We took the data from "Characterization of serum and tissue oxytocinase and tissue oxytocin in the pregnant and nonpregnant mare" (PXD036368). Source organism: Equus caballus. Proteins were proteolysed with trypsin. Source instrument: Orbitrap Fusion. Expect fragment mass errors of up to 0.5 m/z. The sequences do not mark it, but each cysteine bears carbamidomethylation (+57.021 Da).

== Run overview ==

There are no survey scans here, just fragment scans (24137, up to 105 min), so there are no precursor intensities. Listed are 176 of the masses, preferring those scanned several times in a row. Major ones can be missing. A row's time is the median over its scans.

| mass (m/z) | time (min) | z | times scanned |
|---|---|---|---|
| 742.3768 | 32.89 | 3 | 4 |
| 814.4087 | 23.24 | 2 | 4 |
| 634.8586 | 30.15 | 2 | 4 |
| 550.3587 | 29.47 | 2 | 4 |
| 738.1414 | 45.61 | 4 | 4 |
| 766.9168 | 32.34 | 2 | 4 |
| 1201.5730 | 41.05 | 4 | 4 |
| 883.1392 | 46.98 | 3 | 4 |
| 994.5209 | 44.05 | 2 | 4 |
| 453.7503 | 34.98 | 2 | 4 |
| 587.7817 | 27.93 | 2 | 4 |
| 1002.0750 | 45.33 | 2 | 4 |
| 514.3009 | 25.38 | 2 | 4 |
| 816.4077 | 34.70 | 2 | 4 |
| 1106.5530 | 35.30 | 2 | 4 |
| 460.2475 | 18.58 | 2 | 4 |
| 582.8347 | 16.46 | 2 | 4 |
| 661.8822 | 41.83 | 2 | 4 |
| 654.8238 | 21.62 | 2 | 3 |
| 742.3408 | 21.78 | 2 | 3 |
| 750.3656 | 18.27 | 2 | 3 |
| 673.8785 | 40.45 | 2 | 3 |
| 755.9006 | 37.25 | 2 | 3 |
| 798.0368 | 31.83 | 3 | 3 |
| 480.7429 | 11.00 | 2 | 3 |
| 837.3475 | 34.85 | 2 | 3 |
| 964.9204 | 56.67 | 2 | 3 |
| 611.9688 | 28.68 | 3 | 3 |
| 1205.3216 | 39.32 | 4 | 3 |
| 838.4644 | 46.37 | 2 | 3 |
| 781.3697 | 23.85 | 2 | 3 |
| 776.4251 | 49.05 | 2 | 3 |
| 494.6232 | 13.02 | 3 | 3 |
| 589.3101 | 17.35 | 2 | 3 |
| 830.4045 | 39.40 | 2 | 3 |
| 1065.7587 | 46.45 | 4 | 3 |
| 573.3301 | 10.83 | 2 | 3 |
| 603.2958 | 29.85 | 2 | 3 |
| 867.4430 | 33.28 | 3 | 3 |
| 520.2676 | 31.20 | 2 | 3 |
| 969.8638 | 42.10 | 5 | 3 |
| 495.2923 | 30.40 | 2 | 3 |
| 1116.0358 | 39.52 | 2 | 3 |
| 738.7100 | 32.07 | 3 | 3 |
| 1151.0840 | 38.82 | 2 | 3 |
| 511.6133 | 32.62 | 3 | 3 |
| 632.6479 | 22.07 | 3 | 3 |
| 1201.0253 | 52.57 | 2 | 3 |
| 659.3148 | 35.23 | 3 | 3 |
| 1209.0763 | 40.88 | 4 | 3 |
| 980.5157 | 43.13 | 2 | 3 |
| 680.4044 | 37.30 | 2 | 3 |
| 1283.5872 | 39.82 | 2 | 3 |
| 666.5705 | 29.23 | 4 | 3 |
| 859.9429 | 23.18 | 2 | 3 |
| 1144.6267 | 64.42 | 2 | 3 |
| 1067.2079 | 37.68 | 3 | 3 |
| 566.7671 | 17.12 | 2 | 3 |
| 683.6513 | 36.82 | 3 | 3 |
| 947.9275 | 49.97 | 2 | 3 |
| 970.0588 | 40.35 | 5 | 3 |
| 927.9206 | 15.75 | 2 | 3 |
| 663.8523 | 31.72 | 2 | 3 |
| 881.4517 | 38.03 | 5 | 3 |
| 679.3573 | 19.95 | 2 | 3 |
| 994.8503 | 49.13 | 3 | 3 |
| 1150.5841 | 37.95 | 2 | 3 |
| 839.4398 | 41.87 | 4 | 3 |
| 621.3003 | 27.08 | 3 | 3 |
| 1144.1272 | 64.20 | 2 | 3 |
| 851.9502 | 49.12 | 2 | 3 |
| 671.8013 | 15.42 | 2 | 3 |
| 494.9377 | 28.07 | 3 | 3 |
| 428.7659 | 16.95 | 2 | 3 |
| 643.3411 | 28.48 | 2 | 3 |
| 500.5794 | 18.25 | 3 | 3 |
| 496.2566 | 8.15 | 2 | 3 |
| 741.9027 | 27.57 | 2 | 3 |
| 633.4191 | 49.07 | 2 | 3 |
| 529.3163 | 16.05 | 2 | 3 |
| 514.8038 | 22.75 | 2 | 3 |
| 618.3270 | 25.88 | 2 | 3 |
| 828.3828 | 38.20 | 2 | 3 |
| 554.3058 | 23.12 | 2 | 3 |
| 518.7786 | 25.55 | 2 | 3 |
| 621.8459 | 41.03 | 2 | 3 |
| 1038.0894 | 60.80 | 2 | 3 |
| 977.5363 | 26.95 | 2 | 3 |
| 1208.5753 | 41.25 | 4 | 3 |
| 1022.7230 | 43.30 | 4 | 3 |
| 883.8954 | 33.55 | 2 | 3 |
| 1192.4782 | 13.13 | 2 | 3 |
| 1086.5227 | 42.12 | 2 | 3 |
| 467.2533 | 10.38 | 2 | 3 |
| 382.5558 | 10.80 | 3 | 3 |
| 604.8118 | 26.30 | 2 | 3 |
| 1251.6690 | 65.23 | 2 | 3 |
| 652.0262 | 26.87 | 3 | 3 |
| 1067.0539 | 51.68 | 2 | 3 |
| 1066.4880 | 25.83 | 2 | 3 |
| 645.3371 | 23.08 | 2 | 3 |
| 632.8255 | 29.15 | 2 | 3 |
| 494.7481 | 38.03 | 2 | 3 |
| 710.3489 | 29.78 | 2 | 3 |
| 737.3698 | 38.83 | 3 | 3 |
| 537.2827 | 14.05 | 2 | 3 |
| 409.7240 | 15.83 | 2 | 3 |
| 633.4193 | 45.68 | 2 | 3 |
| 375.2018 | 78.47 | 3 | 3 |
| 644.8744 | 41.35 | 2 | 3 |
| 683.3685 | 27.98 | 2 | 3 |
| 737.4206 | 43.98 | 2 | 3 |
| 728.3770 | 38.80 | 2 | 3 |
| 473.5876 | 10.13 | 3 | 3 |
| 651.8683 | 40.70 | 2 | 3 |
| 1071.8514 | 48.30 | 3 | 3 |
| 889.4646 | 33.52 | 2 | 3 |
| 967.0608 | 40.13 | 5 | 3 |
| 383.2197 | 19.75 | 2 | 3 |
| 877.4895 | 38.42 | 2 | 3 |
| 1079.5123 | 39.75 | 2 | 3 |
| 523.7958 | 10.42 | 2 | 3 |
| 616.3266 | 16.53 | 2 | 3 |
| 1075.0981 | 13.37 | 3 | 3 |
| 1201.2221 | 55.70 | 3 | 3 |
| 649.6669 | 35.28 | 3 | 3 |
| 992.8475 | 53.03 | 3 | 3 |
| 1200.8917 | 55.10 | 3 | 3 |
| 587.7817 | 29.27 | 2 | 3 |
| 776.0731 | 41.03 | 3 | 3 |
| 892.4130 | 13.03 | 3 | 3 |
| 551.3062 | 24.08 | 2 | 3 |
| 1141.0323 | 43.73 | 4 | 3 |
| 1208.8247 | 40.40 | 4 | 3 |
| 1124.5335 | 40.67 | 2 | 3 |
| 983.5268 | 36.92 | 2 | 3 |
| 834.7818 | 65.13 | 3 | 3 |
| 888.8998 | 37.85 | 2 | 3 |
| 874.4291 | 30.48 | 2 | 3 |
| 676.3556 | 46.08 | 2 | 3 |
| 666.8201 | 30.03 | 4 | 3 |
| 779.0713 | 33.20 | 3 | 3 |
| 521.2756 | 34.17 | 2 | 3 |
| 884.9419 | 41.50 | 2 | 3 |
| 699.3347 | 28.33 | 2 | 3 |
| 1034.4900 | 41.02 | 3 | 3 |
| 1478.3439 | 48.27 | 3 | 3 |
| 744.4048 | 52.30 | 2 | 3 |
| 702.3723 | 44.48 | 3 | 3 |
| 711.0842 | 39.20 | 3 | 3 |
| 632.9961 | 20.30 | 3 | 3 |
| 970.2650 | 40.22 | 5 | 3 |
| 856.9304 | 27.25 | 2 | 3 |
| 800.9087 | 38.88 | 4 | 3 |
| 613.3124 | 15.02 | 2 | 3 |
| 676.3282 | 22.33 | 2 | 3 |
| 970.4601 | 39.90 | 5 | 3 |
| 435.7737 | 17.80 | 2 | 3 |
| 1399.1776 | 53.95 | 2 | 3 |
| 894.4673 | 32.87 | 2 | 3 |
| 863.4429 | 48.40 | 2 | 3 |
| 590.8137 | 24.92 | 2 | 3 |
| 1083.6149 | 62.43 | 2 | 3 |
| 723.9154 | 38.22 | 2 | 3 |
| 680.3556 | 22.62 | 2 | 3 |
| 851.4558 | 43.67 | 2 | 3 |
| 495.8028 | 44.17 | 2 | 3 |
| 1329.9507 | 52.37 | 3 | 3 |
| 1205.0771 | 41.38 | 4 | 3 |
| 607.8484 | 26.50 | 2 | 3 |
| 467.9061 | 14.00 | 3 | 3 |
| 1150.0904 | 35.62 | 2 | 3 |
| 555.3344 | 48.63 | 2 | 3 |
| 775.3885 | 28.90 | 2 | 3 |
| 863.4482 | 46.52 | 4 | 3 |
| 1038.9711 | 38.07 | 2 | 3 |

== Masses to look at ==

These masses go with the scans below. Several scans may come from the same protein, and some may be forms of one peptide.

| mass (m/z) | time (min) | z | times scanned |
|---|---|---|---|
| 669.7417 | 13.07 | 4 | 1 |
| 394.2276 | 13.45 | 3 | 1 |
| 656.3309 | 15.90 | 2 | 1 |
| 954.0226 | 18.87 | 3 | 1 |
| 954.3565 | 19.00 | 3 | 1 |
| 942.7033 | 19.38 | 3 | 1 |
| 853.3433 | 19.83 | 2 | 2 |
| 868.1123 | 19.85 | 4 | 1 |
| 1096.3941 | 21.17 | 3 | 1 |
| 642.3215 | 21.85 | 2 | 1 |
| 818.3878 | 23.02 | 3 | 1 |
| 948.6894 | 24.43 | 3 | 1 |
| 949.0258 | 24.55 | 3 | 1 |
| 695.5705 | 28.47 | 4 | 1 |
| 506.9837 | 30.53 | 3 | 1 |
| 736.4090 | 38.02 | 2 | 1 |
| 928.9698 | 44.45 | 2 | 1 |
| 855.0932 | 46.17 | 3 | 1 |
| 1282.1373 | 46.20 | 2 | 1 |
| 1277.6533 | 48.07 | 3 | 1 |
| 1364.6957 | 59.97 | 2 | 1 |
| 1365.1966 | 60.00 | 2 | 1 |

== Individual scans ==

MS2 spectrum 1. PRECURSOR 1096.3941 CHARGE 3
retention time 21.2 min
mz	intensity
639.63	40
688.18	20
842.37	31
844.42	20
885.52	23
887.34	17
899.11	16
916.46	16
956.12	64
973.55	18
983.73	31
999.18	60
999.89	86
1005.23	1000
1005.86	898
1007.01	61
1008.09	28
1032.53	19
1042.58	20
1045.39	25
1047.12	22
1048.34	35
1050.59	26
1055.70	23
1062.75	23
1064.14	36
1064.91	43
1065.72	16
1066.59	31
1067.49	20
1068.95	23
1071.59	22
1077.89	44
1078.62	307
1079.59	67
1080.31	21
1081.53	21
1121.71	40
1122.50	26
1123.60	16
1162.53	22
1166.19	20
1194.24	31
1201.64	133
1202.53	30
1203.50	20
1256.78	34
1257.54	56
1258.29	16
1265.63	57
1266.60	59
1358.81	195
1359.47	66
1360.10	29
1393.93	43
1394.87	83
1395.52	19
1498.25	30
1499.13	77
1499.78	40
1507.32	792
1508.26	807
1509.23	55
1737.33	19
Proposed peptide: CIPEAWQCDSENDCEDNSDEDSSHCAR via the M+1 peak (80%) or CIPEAWQCDSENDCEDN(+0.98)SDEDSSHCAR (5%)
The 1 Da shift has two readings: isotope or deamidation.
Labelled peaks (best match):
956.12 y16 2+
1064.14 y18 2+
1201.64 y20 2+
1265.63 y21 2+
1358.81 y22 2+
1393.93 y23 2+
1507.32 y25 2+
885.52 b7
1045.39 b8
1359.47 b11-NH3
1005.23 b16 2+ or y25 3+

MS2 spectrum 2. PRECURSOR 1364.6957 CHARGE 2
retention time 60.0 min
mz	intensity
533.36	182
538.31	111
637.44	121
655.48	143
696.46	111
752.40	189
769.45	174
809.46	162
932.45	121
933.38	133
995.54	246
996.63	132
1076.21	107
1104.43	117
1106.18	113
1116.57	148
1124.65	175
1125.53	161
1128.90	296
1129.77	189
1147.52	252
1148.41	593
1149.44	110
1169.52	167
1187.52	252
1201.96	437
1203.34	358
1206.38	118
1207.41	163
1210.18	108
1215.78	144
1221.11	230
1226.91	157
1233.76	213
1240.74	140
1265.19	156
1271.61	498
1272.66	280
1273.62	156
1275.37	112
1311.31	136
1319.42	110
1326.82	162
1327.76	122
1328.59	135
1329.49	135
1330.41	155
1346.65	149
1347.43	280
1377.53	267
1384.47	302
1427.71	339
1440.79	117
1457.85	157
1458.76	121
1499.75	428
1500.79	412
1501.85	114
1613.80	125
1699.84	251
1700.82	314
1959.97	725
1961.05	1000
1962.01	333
Proposed peptide: TVVNAAVNPYSLDIFEGELYWISK (99%)
Labelled peaks:
533.36 y4
696.46 y5
809.46 y6
995.54 y8
1124.65 y9
1271.61 y10
1499.75 y12
1699.84 y14
932.45 y15 2+
1959.97 y16
655.48 b7
769.45 b8
1116.57 b11
1457.85 b14
538.31 b6-H2O
637.44 b7-H2O
752.40 b8-NH3
1440.79 b14-NH3
996.63 y8 isotope
1272.66 y10 isotope
1458.76 b14 isotope
1500.79 y12 isotope
1700.82 y14 isotope
1961.05 y16 isotope

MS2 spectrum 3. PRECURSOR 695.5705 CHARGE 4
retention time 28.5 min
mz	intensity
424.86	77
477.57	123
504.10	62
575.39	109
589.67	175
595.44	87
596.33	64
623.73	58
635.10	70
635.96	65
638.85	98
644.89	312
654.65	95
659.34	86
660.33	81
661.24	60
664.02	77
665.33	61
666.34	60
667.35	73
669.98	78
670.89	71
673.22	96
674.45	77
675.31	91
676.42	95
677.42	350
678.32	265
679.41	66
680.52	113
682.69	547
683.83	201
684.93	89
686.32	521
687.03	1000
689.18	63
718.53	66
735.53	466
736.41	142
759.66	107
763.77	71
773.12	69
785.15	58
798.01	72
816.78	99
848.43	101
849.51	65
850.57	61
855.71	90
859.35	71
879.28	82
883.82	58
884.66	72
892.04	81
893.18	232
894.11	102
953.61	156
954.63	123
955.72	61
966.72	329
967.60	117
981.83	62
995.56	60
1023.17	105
Proposed peptide: LDDRTHCLPLCSSTQFLCANNEK (75%)
Labelled peaks:
575.39 y5
735.53 y6
848.43 y7
995.56 y8
893.18 b15 2+
966.72 b16 2+
644.89 b16 3+
1023.17 b17 2+
759.66 b19 3+
682.69 b17 3+ or b11-H2O 2+
736.41 y6 isotope
849.51 y7 isotope

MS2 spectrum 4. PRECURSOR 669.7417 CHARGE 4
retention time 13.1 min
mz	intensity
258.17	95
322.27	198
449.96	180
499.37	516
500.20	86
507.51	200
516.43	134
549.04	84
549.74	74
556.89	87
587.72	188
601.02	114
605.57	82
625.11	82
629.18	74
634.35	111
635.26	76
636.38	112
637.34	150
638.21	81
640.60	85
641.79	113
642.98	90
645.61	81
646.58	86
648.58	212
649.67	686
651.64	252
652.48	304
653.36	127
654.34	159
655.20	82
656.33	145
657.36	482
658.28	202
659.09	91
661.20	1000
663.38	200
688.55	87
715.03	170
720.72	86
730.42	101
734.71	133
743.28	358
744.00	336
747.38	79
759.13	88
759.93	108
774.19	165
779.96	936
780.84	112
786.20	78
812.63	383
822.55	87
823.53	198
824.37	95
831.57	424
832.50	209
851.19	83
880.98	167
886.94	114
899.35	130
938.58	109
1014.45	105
Proposed peptide: QICDHFDDCGDNSDERDCDM(+15.99)R (99%)
Labelled peaks:
322.27 y2
499.37 y7 2+
556.89 y8 2+
657.36 y10 2+
715.03 y11 2+
743.28 y12 2+
823.53 y13 2+
880.98 y14 2+
938.58 y15 2+
812.63 y19 3+
654.34 b5
516.43 b8 2+
625.11 b10 2+
747.38 b18 3+
637.34 b5-NH3
899.35 b7-NH3
1014.45 b8-NH3
730.42 b12-H2O 2+
831.57 b14-H2O 2+
638.21 b5-NH3 isotope
655.20 b5 isotope

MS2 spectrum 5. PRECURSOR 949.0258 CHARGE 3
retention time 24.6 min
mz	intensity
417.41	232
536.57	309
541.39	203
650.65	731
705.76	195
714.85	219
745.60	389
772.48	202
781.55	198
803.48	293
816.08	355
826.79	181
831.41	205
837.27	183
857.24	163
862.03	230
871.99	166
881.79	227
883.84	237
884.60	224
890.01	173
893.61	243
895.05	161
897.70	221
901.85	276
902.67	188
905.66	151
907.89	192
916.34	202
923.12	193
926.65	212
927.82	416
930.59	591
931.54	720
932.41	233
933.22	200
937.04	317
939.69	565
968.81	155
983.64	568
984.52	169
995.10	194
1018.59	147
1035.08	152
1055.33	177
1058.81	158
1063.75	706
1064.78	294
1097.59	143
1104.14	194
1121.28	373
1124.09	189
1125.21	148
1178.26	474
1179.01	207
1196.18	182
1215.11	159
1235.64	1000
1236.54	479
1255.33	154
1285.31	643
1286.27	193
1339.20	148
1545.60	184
Proposed peptide: CDVDNDCGDYSDEPIQECMSAAHR via the M+1 peak (98%)
Labelled peaks:
541.39 y5
714.85 y12 2+
772.48 y13 2+
816.08 y14 2+
897.70 y15 2+
983.64 y17 2+
1063.75 y18 2+
1121.28 y19 2+
1178.26 y20 2+
1235.64 y21 2+
1285.31 y22 2+
857.24 y22 3+
1545.60 b13
1196.18 b20 2+

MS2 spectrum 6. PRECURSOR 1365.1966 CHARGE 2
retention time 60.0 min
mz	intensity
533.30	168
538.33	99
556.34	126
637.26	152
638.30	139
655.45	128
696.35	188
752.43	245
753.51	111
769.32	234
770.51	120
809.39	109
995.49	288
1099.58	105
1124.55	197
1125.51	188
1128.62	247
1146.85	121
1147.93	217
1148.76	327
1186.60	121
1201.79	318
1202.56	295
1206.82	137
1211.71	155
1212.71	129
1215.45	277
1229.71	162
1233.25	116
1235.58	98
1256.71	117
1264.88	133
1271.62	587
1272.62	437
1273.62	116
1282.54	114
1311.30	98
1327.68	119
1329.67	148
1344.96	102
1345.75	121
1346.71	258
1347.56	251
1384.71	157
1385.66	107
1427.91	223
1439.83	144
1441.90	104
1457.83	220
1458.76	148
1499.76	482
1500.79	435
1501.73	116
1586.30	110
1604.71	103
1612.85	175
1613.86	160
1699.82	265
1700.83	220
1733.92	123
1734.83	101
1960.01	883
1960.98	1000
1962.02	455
Proposed peptide: TVVNAAVNPYSLDIFEGELYWISK via the M+1 peak (99%)
Labelled peaks:
533.30 y4
696.35 y5
809.39 y6
995.49 y8
1124.55 y9
1271.62 y10
1384.71 y11
1499.76 y12
1612.85 y13
1699.82 y14
1960.01 y16
1264.88 y22 2+
556.34 b6
655.45 b7
769.32 b8
1229.71 b12
1457.83 b14
1604.71 b15
1733.92 b16
538.33 b6-H2O
637.26 b7-H2O
752.43 b8-NH3
1099.58 b11-NH3
1211.71 b12-H2O
1327.68 b13-NH3
1439.83 b14-H2O
753.51 b8-NH3 isotope
770.51 b8 isotope
1212.71 b12-H2O isotope
1272.62 y10 isotope
1385.66 y11 isotope
1458.76 b14 isotope
1500.79 y12 isotope
1613.86 y13 isotope
1700.83 y14 isotope
1734.83 b16 isotope
1960.98 y16 isotope

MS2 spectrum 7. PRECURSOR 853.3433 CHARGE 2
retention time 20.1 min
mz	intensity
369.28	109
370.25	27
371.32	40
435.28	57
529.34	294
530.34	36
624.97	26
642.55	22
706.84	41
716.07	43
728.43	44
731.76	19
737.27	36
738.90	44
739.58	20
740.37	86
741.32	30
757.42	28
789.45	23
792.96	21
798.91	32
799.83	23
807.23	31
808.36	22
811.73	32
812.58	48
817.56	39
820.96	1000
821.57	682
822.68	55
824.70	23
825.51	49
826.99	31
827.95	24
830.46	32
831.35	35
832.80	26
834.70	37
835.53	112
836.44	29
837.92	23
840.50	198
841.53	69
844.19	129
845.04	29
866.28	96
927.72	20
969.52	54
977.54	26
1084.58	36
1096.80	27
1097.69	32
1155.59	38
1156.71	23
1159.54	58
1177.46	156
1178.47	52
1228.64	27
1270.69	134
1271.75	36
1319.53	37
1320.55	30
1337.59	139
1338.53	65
Proposed peptide: DCSDGSDEPTICPPR (99%)
Labelled peaks:
369.28 y3
529.34 y4
840.50 y7
969.52 y8
1084.58 y9
1228.64 y11
737.27 b7
866.28 b8
1177.46 b11
1337.59 b12
1159.54 b11-H2O
1319.53 b12-H2O
844.19 parent-H2O 2+
370.25 y3 isotope
530.34 y4 isotope
841.53 y7 isotope
1178.47 b11 isotope
1320.55 b12-H2O isotope
1338.53 b12 isotope

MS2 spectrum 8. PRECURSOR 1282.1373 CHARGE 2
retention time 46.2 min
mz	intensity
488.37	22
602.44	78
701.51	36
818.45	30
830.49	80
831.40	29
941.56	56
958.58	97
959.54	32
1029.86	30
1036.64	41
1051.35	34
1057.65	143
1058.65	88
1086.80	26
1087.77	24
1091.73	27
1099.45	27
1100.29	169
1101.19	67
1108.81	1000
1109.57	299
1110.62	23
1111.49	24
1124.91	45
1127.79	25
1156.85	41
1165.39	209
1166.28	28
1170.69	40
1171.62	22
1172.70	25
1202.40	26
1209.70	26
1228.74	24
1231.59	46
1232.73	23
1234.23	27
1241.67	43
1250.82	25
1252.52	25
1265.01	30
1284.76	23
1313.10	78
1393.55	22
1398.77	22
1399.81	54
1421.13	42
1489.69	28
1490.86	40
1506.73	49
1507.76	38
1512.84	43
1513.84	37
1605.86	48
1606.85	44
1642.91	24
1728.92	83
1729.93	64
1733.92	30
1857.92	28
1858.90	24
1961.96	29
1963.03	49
Proposed peptide: AYIPNFESENNNIVQEVNLDLK (99%)
Labelled peaks:
488.37 y4
602.44 y5
701.51 y6
830.49 y7
958.58 y8
1057.65 y9
1170.69 y10
1284.76 y11
1398.77 y12
1512.84 y13
1728.92 y15
1857.92 y16
1108.81 y19 2+
1393.55 b12
1506.73 b13
1605.86 b14
1733.92 b15
1961.96 b17
941.56 y8-NH3
818.45 b7-NH3
1489.69 b13-NH3
1165.39 y20 2+ or b10
831.40 y7 isotope
959.54 y8 isotope
1058.65 y9 isotope
1171.62 y10 isotope
1507.76 b13 isotope
1513.84 y13 isotope
1606.85 b14 isotope
1729.93 y15 isotope
1858.90 y16 isotope

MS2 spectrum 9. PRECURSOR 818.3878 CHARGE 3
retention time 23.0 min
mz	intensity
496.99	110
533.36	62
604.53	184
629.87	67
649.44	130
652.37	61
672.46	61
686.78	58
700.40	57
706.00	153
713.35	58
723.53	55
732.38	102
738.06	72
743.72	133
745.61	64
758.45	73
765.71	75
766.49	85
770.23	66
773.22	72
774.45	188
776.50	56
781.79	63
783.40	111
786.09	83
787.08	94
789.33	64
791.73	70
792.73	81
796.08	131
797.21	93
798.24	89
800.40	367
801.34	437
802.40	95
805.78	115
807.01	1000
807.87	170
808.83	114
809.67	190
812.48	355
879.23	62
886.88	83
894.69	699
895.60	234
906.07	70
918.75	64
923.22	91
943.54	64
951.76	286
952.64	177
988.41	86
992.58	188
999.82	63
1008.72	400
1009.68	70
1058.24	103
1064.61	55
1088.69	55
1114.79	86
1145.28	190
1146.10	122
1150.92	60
Proposed peptide: QPIVNNPCGTNNGGCSHLCLIK (90%)
Labelled peaks:
533.36 y4
783.40 y6
629.87 y11 2+
686.78 y12 2+
894.69 y16 2+
1008.72 y18 2+
1058.24 y19 2+
706.00 y19 3+
1114.79 y20 2+
792.73 b15 2+
812.48 parent-H2O 3+

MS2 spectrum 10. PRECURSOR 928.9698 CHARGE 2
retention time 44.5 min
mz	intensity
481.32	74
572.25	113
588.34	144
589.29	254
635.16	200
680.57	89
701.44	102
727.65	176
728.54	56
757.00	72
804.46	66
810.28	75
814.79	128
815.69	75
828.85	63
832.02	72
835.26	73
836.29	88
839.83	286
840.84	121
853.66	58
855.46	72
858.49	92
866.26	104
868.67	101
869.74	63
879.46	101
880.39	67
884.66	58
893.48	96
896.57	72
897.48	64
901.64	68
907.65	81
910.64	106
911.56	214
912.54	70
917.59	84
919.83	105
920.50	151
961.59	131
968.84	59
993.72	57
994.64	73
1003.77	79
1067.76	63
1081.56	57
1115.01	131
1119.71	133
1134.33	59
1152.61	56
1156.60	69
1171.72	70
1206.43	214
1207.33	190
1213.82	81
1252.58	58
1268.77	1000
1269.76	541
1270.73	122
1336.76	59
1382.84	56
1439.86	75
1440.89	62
Proposed peptide: CAADGNPPLFLLAENVR (99%)
Labelled peaks:
588.34 y5
701.44 y6
961.59 y8
481.32 y8 2+
1171.72 y10
1268.77 y11
635.16 y11 2+
1382.84 y12
1439.86 y13
589.29 b6
896.57 b9
1156.60 b11
572.25 b6-NH3
879.46 b9-NH3
1252.58 b12-NH3
919.83 parent-H2O 2+
880.39 b9-NH3 isotope
1440.89 y13 isotope

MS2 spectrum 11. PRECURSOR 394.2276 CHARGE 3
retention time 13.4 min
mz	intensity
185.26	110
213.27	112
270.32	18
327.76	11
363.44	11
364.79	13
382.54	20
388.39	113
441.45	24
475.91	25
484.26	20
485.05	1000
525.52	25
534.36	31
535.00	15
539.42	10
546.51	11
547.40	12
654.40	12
Proposed peptide: QDIVLSGAHIK (60%)
Labelled peaks:
525.52 y5
388.39 parent-H2O 3+

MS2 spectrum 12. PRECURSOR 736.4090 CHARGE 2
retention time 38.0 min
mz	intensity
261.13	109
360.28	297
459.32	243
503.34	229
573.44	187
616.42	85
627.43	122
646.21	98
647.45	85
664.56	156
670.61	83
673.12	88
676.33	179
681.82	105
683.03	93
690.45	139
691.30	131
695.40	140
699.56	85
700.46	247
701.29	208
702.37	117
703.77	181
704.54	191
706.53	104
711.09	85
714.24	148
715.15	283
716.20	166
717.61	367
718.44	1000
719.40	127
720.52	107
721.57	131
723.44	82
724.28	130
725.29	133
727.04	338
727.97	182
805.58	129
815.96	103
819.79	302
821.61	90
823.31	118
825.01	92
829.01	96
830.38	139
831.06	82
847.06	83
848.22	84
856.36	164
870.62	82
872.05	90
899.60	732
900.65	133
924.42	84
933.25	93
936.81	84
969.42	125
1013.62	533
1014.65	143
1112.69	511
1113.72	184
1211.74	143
Proposed peptide: M(+15.99)LVVNPWLTQVR (99%)
Labelled peaks:
503.34 y4
616.42 y5
899.60 y7
1013.62 y8
1112.69 y9
1211.74 y10
261.13 b2
360.28 b3
459.32 b4
573.44 b5
727.04 parent-H2O 2+
900.65 y7 isotope
1014.65 y8 isotope
1113.72 y9 isotope

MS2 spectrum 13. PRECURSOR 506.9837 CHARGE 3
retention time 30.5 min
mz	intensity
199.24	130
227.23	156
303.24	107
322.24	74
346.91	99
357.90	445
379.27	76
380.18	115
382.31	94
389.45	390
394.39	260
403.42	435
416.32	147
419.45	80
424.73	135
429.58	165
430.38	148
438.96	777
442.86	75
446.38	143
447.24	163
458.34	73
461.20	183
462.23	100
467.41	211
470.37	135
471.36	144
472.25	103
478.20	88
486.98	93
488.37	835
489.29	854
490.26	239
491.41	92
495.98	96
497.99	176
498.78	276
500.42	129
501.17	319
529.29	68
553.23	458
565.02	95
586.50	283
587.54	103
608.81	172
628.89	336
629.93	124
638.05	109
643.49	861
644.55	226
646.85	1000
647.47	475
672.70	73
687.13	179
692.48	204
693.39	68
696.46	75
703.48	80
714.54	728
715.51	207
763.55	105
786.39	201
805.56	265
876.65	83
Proposed peptide: LLIHQSLAGGIIGVK (99%)
Labelled peaks:
303.24 y3
416.32 y4
529.29 y5
586.50 y6
643.49 y7
714.54 y8
357.90 y8 2+
646.85 y13 2+
703.48 y14 2+
227.23 b2
692.48 b6
346.91 b6 2+
805.56 b7
403.42 b7 2+
876.65 b8
438.96 b8 2+
467.41 b9 2+
495.98 b10 2+
687.13 b14 2+
486.98 b10-H2O 2+
199.24 a2
501.17 parent-H2O 3+
587.54 y6 isotope
644.55 y7 isotope
693.39 b6 isotope
715.51 y8 isotope

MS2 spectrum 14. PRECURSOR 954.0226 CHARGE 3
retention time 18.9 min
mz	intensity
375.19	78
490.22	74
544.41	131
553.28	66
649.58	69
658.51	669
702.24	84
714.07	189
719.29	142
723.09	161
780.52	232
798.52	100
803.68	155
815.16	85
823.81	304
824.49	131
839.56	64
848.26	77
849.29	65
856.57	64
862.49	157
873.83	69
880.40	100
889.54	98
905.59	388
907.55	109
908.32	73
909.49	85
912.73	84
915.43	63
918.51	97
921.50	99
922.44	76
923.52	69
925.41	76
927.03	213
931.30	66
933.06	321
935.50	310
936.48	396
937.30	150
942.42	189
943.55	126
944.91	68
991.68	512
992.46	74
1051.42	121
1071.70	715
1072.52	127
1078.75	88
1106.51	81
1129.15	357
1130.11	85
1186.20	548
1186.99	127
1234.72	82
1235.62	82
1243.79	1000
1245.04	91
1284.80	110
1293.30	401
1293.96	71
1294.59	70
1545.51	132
Proposed peptide: CDVDNDCGDYSDEPIQECM(+15.99)SAAHR (99%)
Labelled peaks:
848.26 y7
553.28 y9 2+
658.51 y11 2+
723.09 y12 2+
780.52 y13 2+
823.81 y14 2+
905.59 y15 2+
991.68 y17 2+
1071.70 y18 2+
1129.15 y19 2+
1186.20 y20 2+
1243.79 y21 2+
1293.30 y22 2+
375.19 b3
490.22 b4
719.29 b6
936.48 b8
1051.42 b9
1545.51 b13
942.42 b16 2+
714.07 y12-H2O 2+
1234.72 y21-H2O 2+
702.24 b6-NH3
937.30 b8 isotope

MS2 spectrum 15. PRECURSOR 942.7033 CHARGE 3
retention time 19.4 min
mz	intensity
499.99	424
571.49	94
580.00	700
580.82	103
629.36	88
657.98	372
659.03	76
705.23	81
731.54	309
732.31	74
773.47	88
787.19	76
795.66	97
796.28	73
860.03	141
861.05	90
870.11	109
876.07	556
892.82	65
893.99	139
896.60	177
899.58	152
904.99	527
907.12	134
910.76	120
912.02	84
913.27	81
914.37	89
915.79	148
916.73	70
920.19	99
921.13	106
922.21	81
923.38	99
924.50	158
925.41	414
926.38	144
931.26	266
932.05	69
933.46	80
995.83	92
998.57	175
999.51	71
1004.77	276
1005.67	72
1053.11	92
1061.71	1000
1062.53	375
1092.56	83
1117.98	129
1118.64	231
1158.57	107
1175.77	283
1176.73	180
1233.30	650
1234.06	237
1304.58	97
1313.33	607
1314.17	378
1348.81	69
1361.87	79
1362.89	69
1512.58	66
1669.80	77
Proposed peptide: NSCDDINECEQFGVCPQNCHNTK (99%)
Labelled peaks:
773.47 y6
998.57 y8
499.99 y8 2+
1158.57 y9
580.00 y9 2+
629.36 y10 2+
657.98 y11 2+
731.54 y12 2+
795.66 y13 2+
860.03 y14 2+
1004.77 y16 2+
1061.71 y17 2+
1117.98 y18 2+
1175.77 y19 2+
1313.33 y21 2+
876.07 y21 3+
904.99 y22 3+
705.23 b6
1512.58 b12
931.26 b8-NH3 or y15-H2O 2+
1233.30 y20 2+ or b20 2+
999.51 y8 isotope

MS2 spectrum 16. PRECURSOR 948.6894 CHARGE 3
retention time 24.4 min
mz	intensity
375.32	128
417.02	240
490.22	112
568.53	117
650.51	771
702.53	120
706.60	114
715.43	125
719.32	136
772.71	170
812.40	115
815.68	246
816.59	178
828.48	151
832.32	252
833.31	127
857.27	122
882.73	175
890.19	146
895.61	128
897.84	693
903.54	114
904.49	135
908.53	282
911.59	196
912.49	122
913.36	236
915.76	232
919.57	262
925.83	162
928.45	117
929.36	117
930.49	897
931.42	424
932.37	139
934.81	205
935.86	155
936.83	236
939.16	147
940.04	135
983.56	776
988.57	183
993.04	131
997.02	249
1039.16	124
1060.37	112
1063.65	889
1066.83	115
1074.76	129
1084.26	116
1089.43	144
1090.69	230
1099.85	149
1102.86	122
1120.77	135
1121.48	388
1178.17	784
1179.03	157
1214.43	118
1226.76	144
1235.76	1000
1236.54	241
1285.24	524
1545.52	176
Against scan 14, this peptide measures about 16.00 Da lighter. The peaks in common include that scan's b3, b4, b6 and b13. Shifted by that mass, divided by the ion's charge: scan 14's y7 to 832.32, y11 2+ to 650.51, y13 2+ to 772.71, y15 2+ to 897.84, y17 2+ to 983.56.
Proposed peptide: CDVDNDCGDYSDEPIQECMSAAHR (99%)
Labelled peaks:
832.32 y7
1089.43 y9
650.51 y11 2+
772.71 y13 2+
897.84 y15 2+
983.56 y17 2+
1063.65 y18 2+
1178.17 y20 2+
1235.76 y21 2+
1285.24 y22 2+
857.27 y22 3+
895.61 y23 3+
375.32 b3
490.22 b4
719.32 b6
1214.43 b10
1545.52 b13
833.31 y7 isotope

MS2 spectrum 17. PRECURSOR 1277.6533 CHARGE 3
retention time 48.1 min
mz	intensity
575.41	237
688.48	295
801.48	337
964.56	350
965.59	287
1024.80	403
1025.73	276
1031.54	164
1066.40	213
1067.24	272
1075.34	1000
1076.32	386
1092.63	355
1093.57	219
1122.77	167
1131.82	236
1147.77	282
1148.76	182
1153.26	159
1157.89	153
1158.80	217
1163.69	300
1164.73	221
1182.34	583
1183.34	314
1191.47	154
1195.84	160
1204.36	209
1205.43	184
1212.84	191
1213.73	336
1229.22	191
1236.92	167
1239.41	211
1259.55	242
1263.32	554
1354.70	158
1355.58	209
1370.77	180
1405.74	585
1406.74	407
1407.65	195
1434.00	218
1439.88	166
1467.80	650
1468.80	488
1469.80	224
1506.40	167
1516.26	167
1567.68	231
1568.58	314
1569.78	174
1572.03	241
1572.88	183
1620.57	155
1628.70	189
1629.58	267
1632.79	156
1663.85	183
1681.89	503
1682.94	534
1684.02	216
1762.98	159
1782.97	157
Proposed peptide: no peptide assigned

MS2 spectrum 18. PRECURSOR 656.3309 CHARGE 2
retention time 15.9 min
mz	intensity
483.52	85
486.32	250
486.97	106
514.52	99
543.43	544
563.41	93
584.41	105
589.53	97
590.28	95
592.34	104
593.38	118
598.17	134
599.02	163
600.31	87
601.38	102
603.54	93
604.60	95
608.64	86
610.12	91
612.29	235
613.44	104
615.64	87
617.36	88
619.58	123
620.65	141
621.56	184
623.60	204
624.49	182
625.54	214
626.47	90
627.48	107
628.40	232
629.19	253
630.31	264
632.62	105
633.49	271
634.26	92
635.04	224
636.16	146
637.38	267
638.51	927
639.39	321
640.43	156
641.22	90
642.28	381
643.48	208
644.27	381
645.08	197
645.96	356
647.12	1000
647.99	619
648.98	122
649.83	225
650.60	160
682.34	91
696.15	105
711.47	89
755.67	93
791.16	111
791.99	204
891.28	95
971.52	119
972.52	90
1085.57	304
Proposed peptide: LLGGPGSEEEAPR (90%)
Labelled peaks:
601.38 y5
971.52 y9
1085.57 y11
543.43 y11 2+
711.47 b8
647.12 parent-H2O 2+
972.52 y9 isotope

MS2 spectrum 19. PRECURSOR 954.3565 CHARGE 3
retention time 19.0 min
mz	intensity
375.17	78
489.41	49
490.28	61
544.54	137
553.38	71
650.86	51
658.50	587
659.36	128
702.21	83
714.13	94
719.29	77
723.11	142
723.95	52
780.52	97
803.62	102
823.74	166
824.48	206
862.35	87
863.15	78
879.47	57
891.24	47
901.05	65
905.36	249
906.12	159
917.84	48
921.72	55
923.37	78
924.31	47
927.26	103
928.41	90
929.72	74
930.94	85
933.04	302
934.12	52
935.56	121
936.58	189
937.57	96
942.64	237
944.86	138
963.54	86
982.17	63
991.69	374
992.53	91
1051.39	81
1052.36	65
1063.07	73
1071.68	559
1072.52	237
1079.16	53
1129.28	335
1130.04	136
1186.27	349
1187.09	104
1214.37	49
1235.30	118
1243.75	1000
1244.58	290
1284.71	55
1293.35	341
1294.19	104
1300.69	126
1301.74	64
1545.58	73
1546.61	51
Proposed peptide: CDVDNDCGDYSDEPIQECM(+15.99)SAAHR via the M+1 peak (90%) or CDVDNDCGDYSDEP(+15.99)IQECMSAAHR via the M+1 peak (5%)
Same sequence; the site is what is uncertain.
Labelled peaks (best match):
489.41 y8 2+
553.38 y9 2+
658.50 y11 2+
723.11 y12 2+
780.52 y13 2+
905.36 y15 2+
991.69 y17 2+
1071.68 y18 2+
1129.28 y19 2+
1186.27 y20 2+
1243.75 y21 2+
1293.35 y22 2+
375.17 b3
490.28 b4
719.29 b6
879.47 b7
1051.39 b9
1214.37 b10
1545.58 b13
942.64 b16 2+
702.21 b6-NH3
862.35 y22 3+ or b7-NH3
1052.36 b9 isotope
1546.61 b13 isotope

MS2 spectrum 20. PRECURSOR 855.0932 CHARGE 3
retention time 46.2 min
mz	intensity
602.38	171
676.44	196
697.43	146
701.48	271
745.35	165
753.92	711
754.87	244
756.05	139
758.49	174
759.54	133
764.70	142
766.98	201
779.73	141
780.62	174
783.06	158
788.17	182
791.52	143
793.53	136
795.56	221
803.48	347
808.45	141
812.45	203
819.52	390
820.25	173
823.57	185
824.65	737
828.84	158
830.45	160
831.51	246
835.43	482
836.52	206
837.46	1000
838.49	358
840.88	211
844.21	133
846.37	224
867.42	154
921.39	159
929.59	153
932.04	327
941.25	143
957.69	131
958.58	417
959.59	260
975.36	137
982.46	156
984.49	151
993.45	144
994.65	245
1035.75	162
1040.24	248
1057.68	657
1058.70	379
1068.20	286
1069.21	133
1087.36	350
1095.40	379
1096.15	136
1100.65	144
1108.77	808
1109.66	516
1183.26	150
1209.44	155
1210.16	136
The same neutral mass as scan 8, at another charge and at about the same time. Shared peaks include scan 8's y5, y6, y7, y8, y9 and y19 2+.
Proposed peptide: AYIPNFESENNNIVQEVNLDLK (90%)
Labelled peaks:
602.38 y5
701.48 y6
830.45 y7
958.58 y8
1057.68 y9
929.59 y16 2+
1108.77 y19 2+
835.43 b7
697.43 b12 2+
753.92 b13 2+
803.48 b14 2+
867.42 b15 2+
932.04 b16 2+
1095.40 b19 2+
1209.44 b21 2+
812.45 y7-H2O or y14-H2O 2+
836.52 b7 isotope
959.59 y8 isotope
1058.70 y9 isotope

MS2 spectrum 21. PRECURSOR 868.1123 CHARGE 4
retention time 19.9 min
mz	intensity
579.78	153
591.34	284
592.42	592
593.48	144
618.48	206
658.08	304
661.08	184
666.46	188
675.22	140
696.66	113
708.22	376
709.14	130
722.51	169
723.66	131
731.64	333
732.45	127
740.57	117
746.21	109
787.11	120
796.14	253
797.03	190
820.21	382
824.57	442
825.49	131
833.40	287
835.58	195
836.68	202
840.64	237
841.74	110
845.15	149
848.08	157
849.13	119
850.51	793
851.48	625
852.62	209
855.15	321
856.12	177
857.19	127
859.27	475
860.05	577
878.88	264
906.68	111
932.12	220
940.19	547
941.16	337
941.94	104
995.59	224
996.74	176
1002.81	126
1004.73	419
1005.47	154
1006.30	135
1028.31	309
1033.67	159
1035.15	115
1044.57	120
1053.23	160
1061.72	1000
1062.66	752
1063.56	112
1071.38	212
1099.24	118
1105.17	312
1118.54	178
Proposed peptide: ASTLDRNSCDDINECEQFGVCPQNCHNTK (90%)
Labelled peaks:
860.05 y14 2+
940.19 y15 2+
1061.72 y17 2+
708.22 y17 3+
1005.47 b9
618.48 b11 2+
1004.73 y16 2+ or b17 2+

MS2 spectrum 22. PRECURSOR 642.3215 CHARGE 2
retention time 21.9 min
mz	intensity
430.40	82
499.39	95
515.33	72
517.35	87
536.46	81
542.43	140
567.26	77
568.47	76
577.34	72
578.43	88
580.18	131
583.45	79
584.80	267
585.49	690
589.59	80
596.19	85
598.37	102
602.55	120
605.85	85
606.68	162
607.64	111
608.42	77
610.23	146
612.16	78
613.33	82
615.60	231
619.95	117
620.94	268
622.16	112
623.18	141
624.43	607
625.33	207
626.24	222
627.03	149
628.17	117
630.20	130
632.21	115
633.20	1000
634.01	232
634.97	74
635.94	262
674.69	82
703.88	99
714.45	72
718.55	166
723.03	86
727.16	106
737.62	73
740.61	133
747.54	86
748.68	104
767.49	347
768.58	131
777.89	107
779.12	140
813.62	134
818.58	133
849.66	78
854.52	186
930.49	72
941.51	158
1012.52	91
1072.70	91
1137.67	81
Proposed peptide: SLAASSPFYGQR (99%)
Labelled peaks:
767.49 y6
854.52 y7
941.51 y8
1012.52 y9
542.43 y10 2+
430.40 b5
517.35 b6
499.39 b6-H2O
633.20 parent-H2O 2+
768.58 y6 isotope

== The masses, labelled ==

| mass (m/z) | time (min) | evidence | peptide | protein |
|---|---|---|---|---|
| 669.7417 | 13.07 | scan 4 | QICDHFDDCGDNSDERDCDM(+15.99)R | LRP2 |
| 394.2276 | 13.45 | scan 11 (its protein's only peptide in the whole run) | QDIVLSGAHIK (uncertain) | KIF1B, if the peptide is right (rests on one peptide) |
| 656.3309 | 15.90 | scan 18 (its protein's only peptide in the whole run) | LLGGPGSEEEAPR | HSD17B8 (rests on one peptide) |
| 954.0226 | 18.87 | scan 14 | CDVDNDCGDYSDEPIQECM(+15.99)SAAHR | LRP2 |
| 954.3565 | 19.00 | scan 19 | CDVDNDCGDYSDEPIQECM(+15.99)SAAHR via the M+1 peak (site uncertain) | LRP2 |
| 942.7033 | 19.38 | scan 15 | NSCDDINECEQFGVCPQNCHNTK | LRP2 |
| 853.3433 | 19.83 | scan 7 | DCSDGSDEPTICPPR | LRP2 |
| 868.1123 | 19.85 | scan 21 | ASTLDRNSCDDINECEQFGVCPQNCHNTK | LRP2 |
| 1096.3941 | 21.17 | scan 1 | CIPEAWQCDSENDCEDNSDEDSSHCAR via the M+1 peak (uncertain) | LRP2 |
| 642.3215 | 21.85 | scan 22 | SLAASSPFYGQR | MOGS |
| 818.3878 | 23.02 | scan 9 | QPIVNNPCGTNNGGCSHLCLIK | LRP2 |
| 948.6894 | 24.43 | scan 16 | CDVDNDCGDYSDEPIQECMSAAHR | LRP2 |
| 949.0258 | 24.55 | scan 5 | CDVDNDCGDYSDEPIQECMSAAHR via the M+1 peak | LRP2 |
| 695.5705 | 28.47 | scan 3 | LDDRTHCLPLCSSTQFLCANNEK (uncertain) | LRP2, if the peptide is right |
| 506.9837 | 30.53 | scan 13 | LLIHQSLAGGIIGVK | HNRNPK |
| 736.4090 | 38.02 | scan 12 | M(+15.99)LVVNPWLTQVR | LRP2 |
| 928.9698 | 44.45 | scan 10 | CAADGNPPLFLLAENVR | LRP2 |
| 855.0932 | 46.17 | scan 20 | AYIPNFESENNNIVQEVNLDLK | LRP2 |
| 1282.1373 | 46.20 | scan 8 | AYIPNFESENNNIVQEVNLDLK | LRP2 |
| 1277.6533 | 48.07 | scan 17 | unassigned | - |
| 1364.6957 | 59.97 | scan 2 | TVVNAAVNPYSLDIFEGELYWISK | LRP2 |
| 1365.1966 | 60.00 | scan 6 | TVVNAAVNPYSLDIFEGELYWISK via the M+1 peak | LRP2 |

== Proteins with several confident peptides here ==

- Scans 1, 2, 4, 5, 6, 7, 8, 9, 10, 12, 14, 15, 16, 19, 20 and 21: 11 peptides of Low-density lipoprotein receptor-related protein 2 (LRP2, F6ZGI6). These scans cover residues 3468-3489, 3543-3557, 3612-3638, 3660-3683, 3782-3802, 4003-4031, 4053-4069, 4124-4145, 4272-4295 and 4314-4325 of its 4662 residues. Scan 3 may belong here too.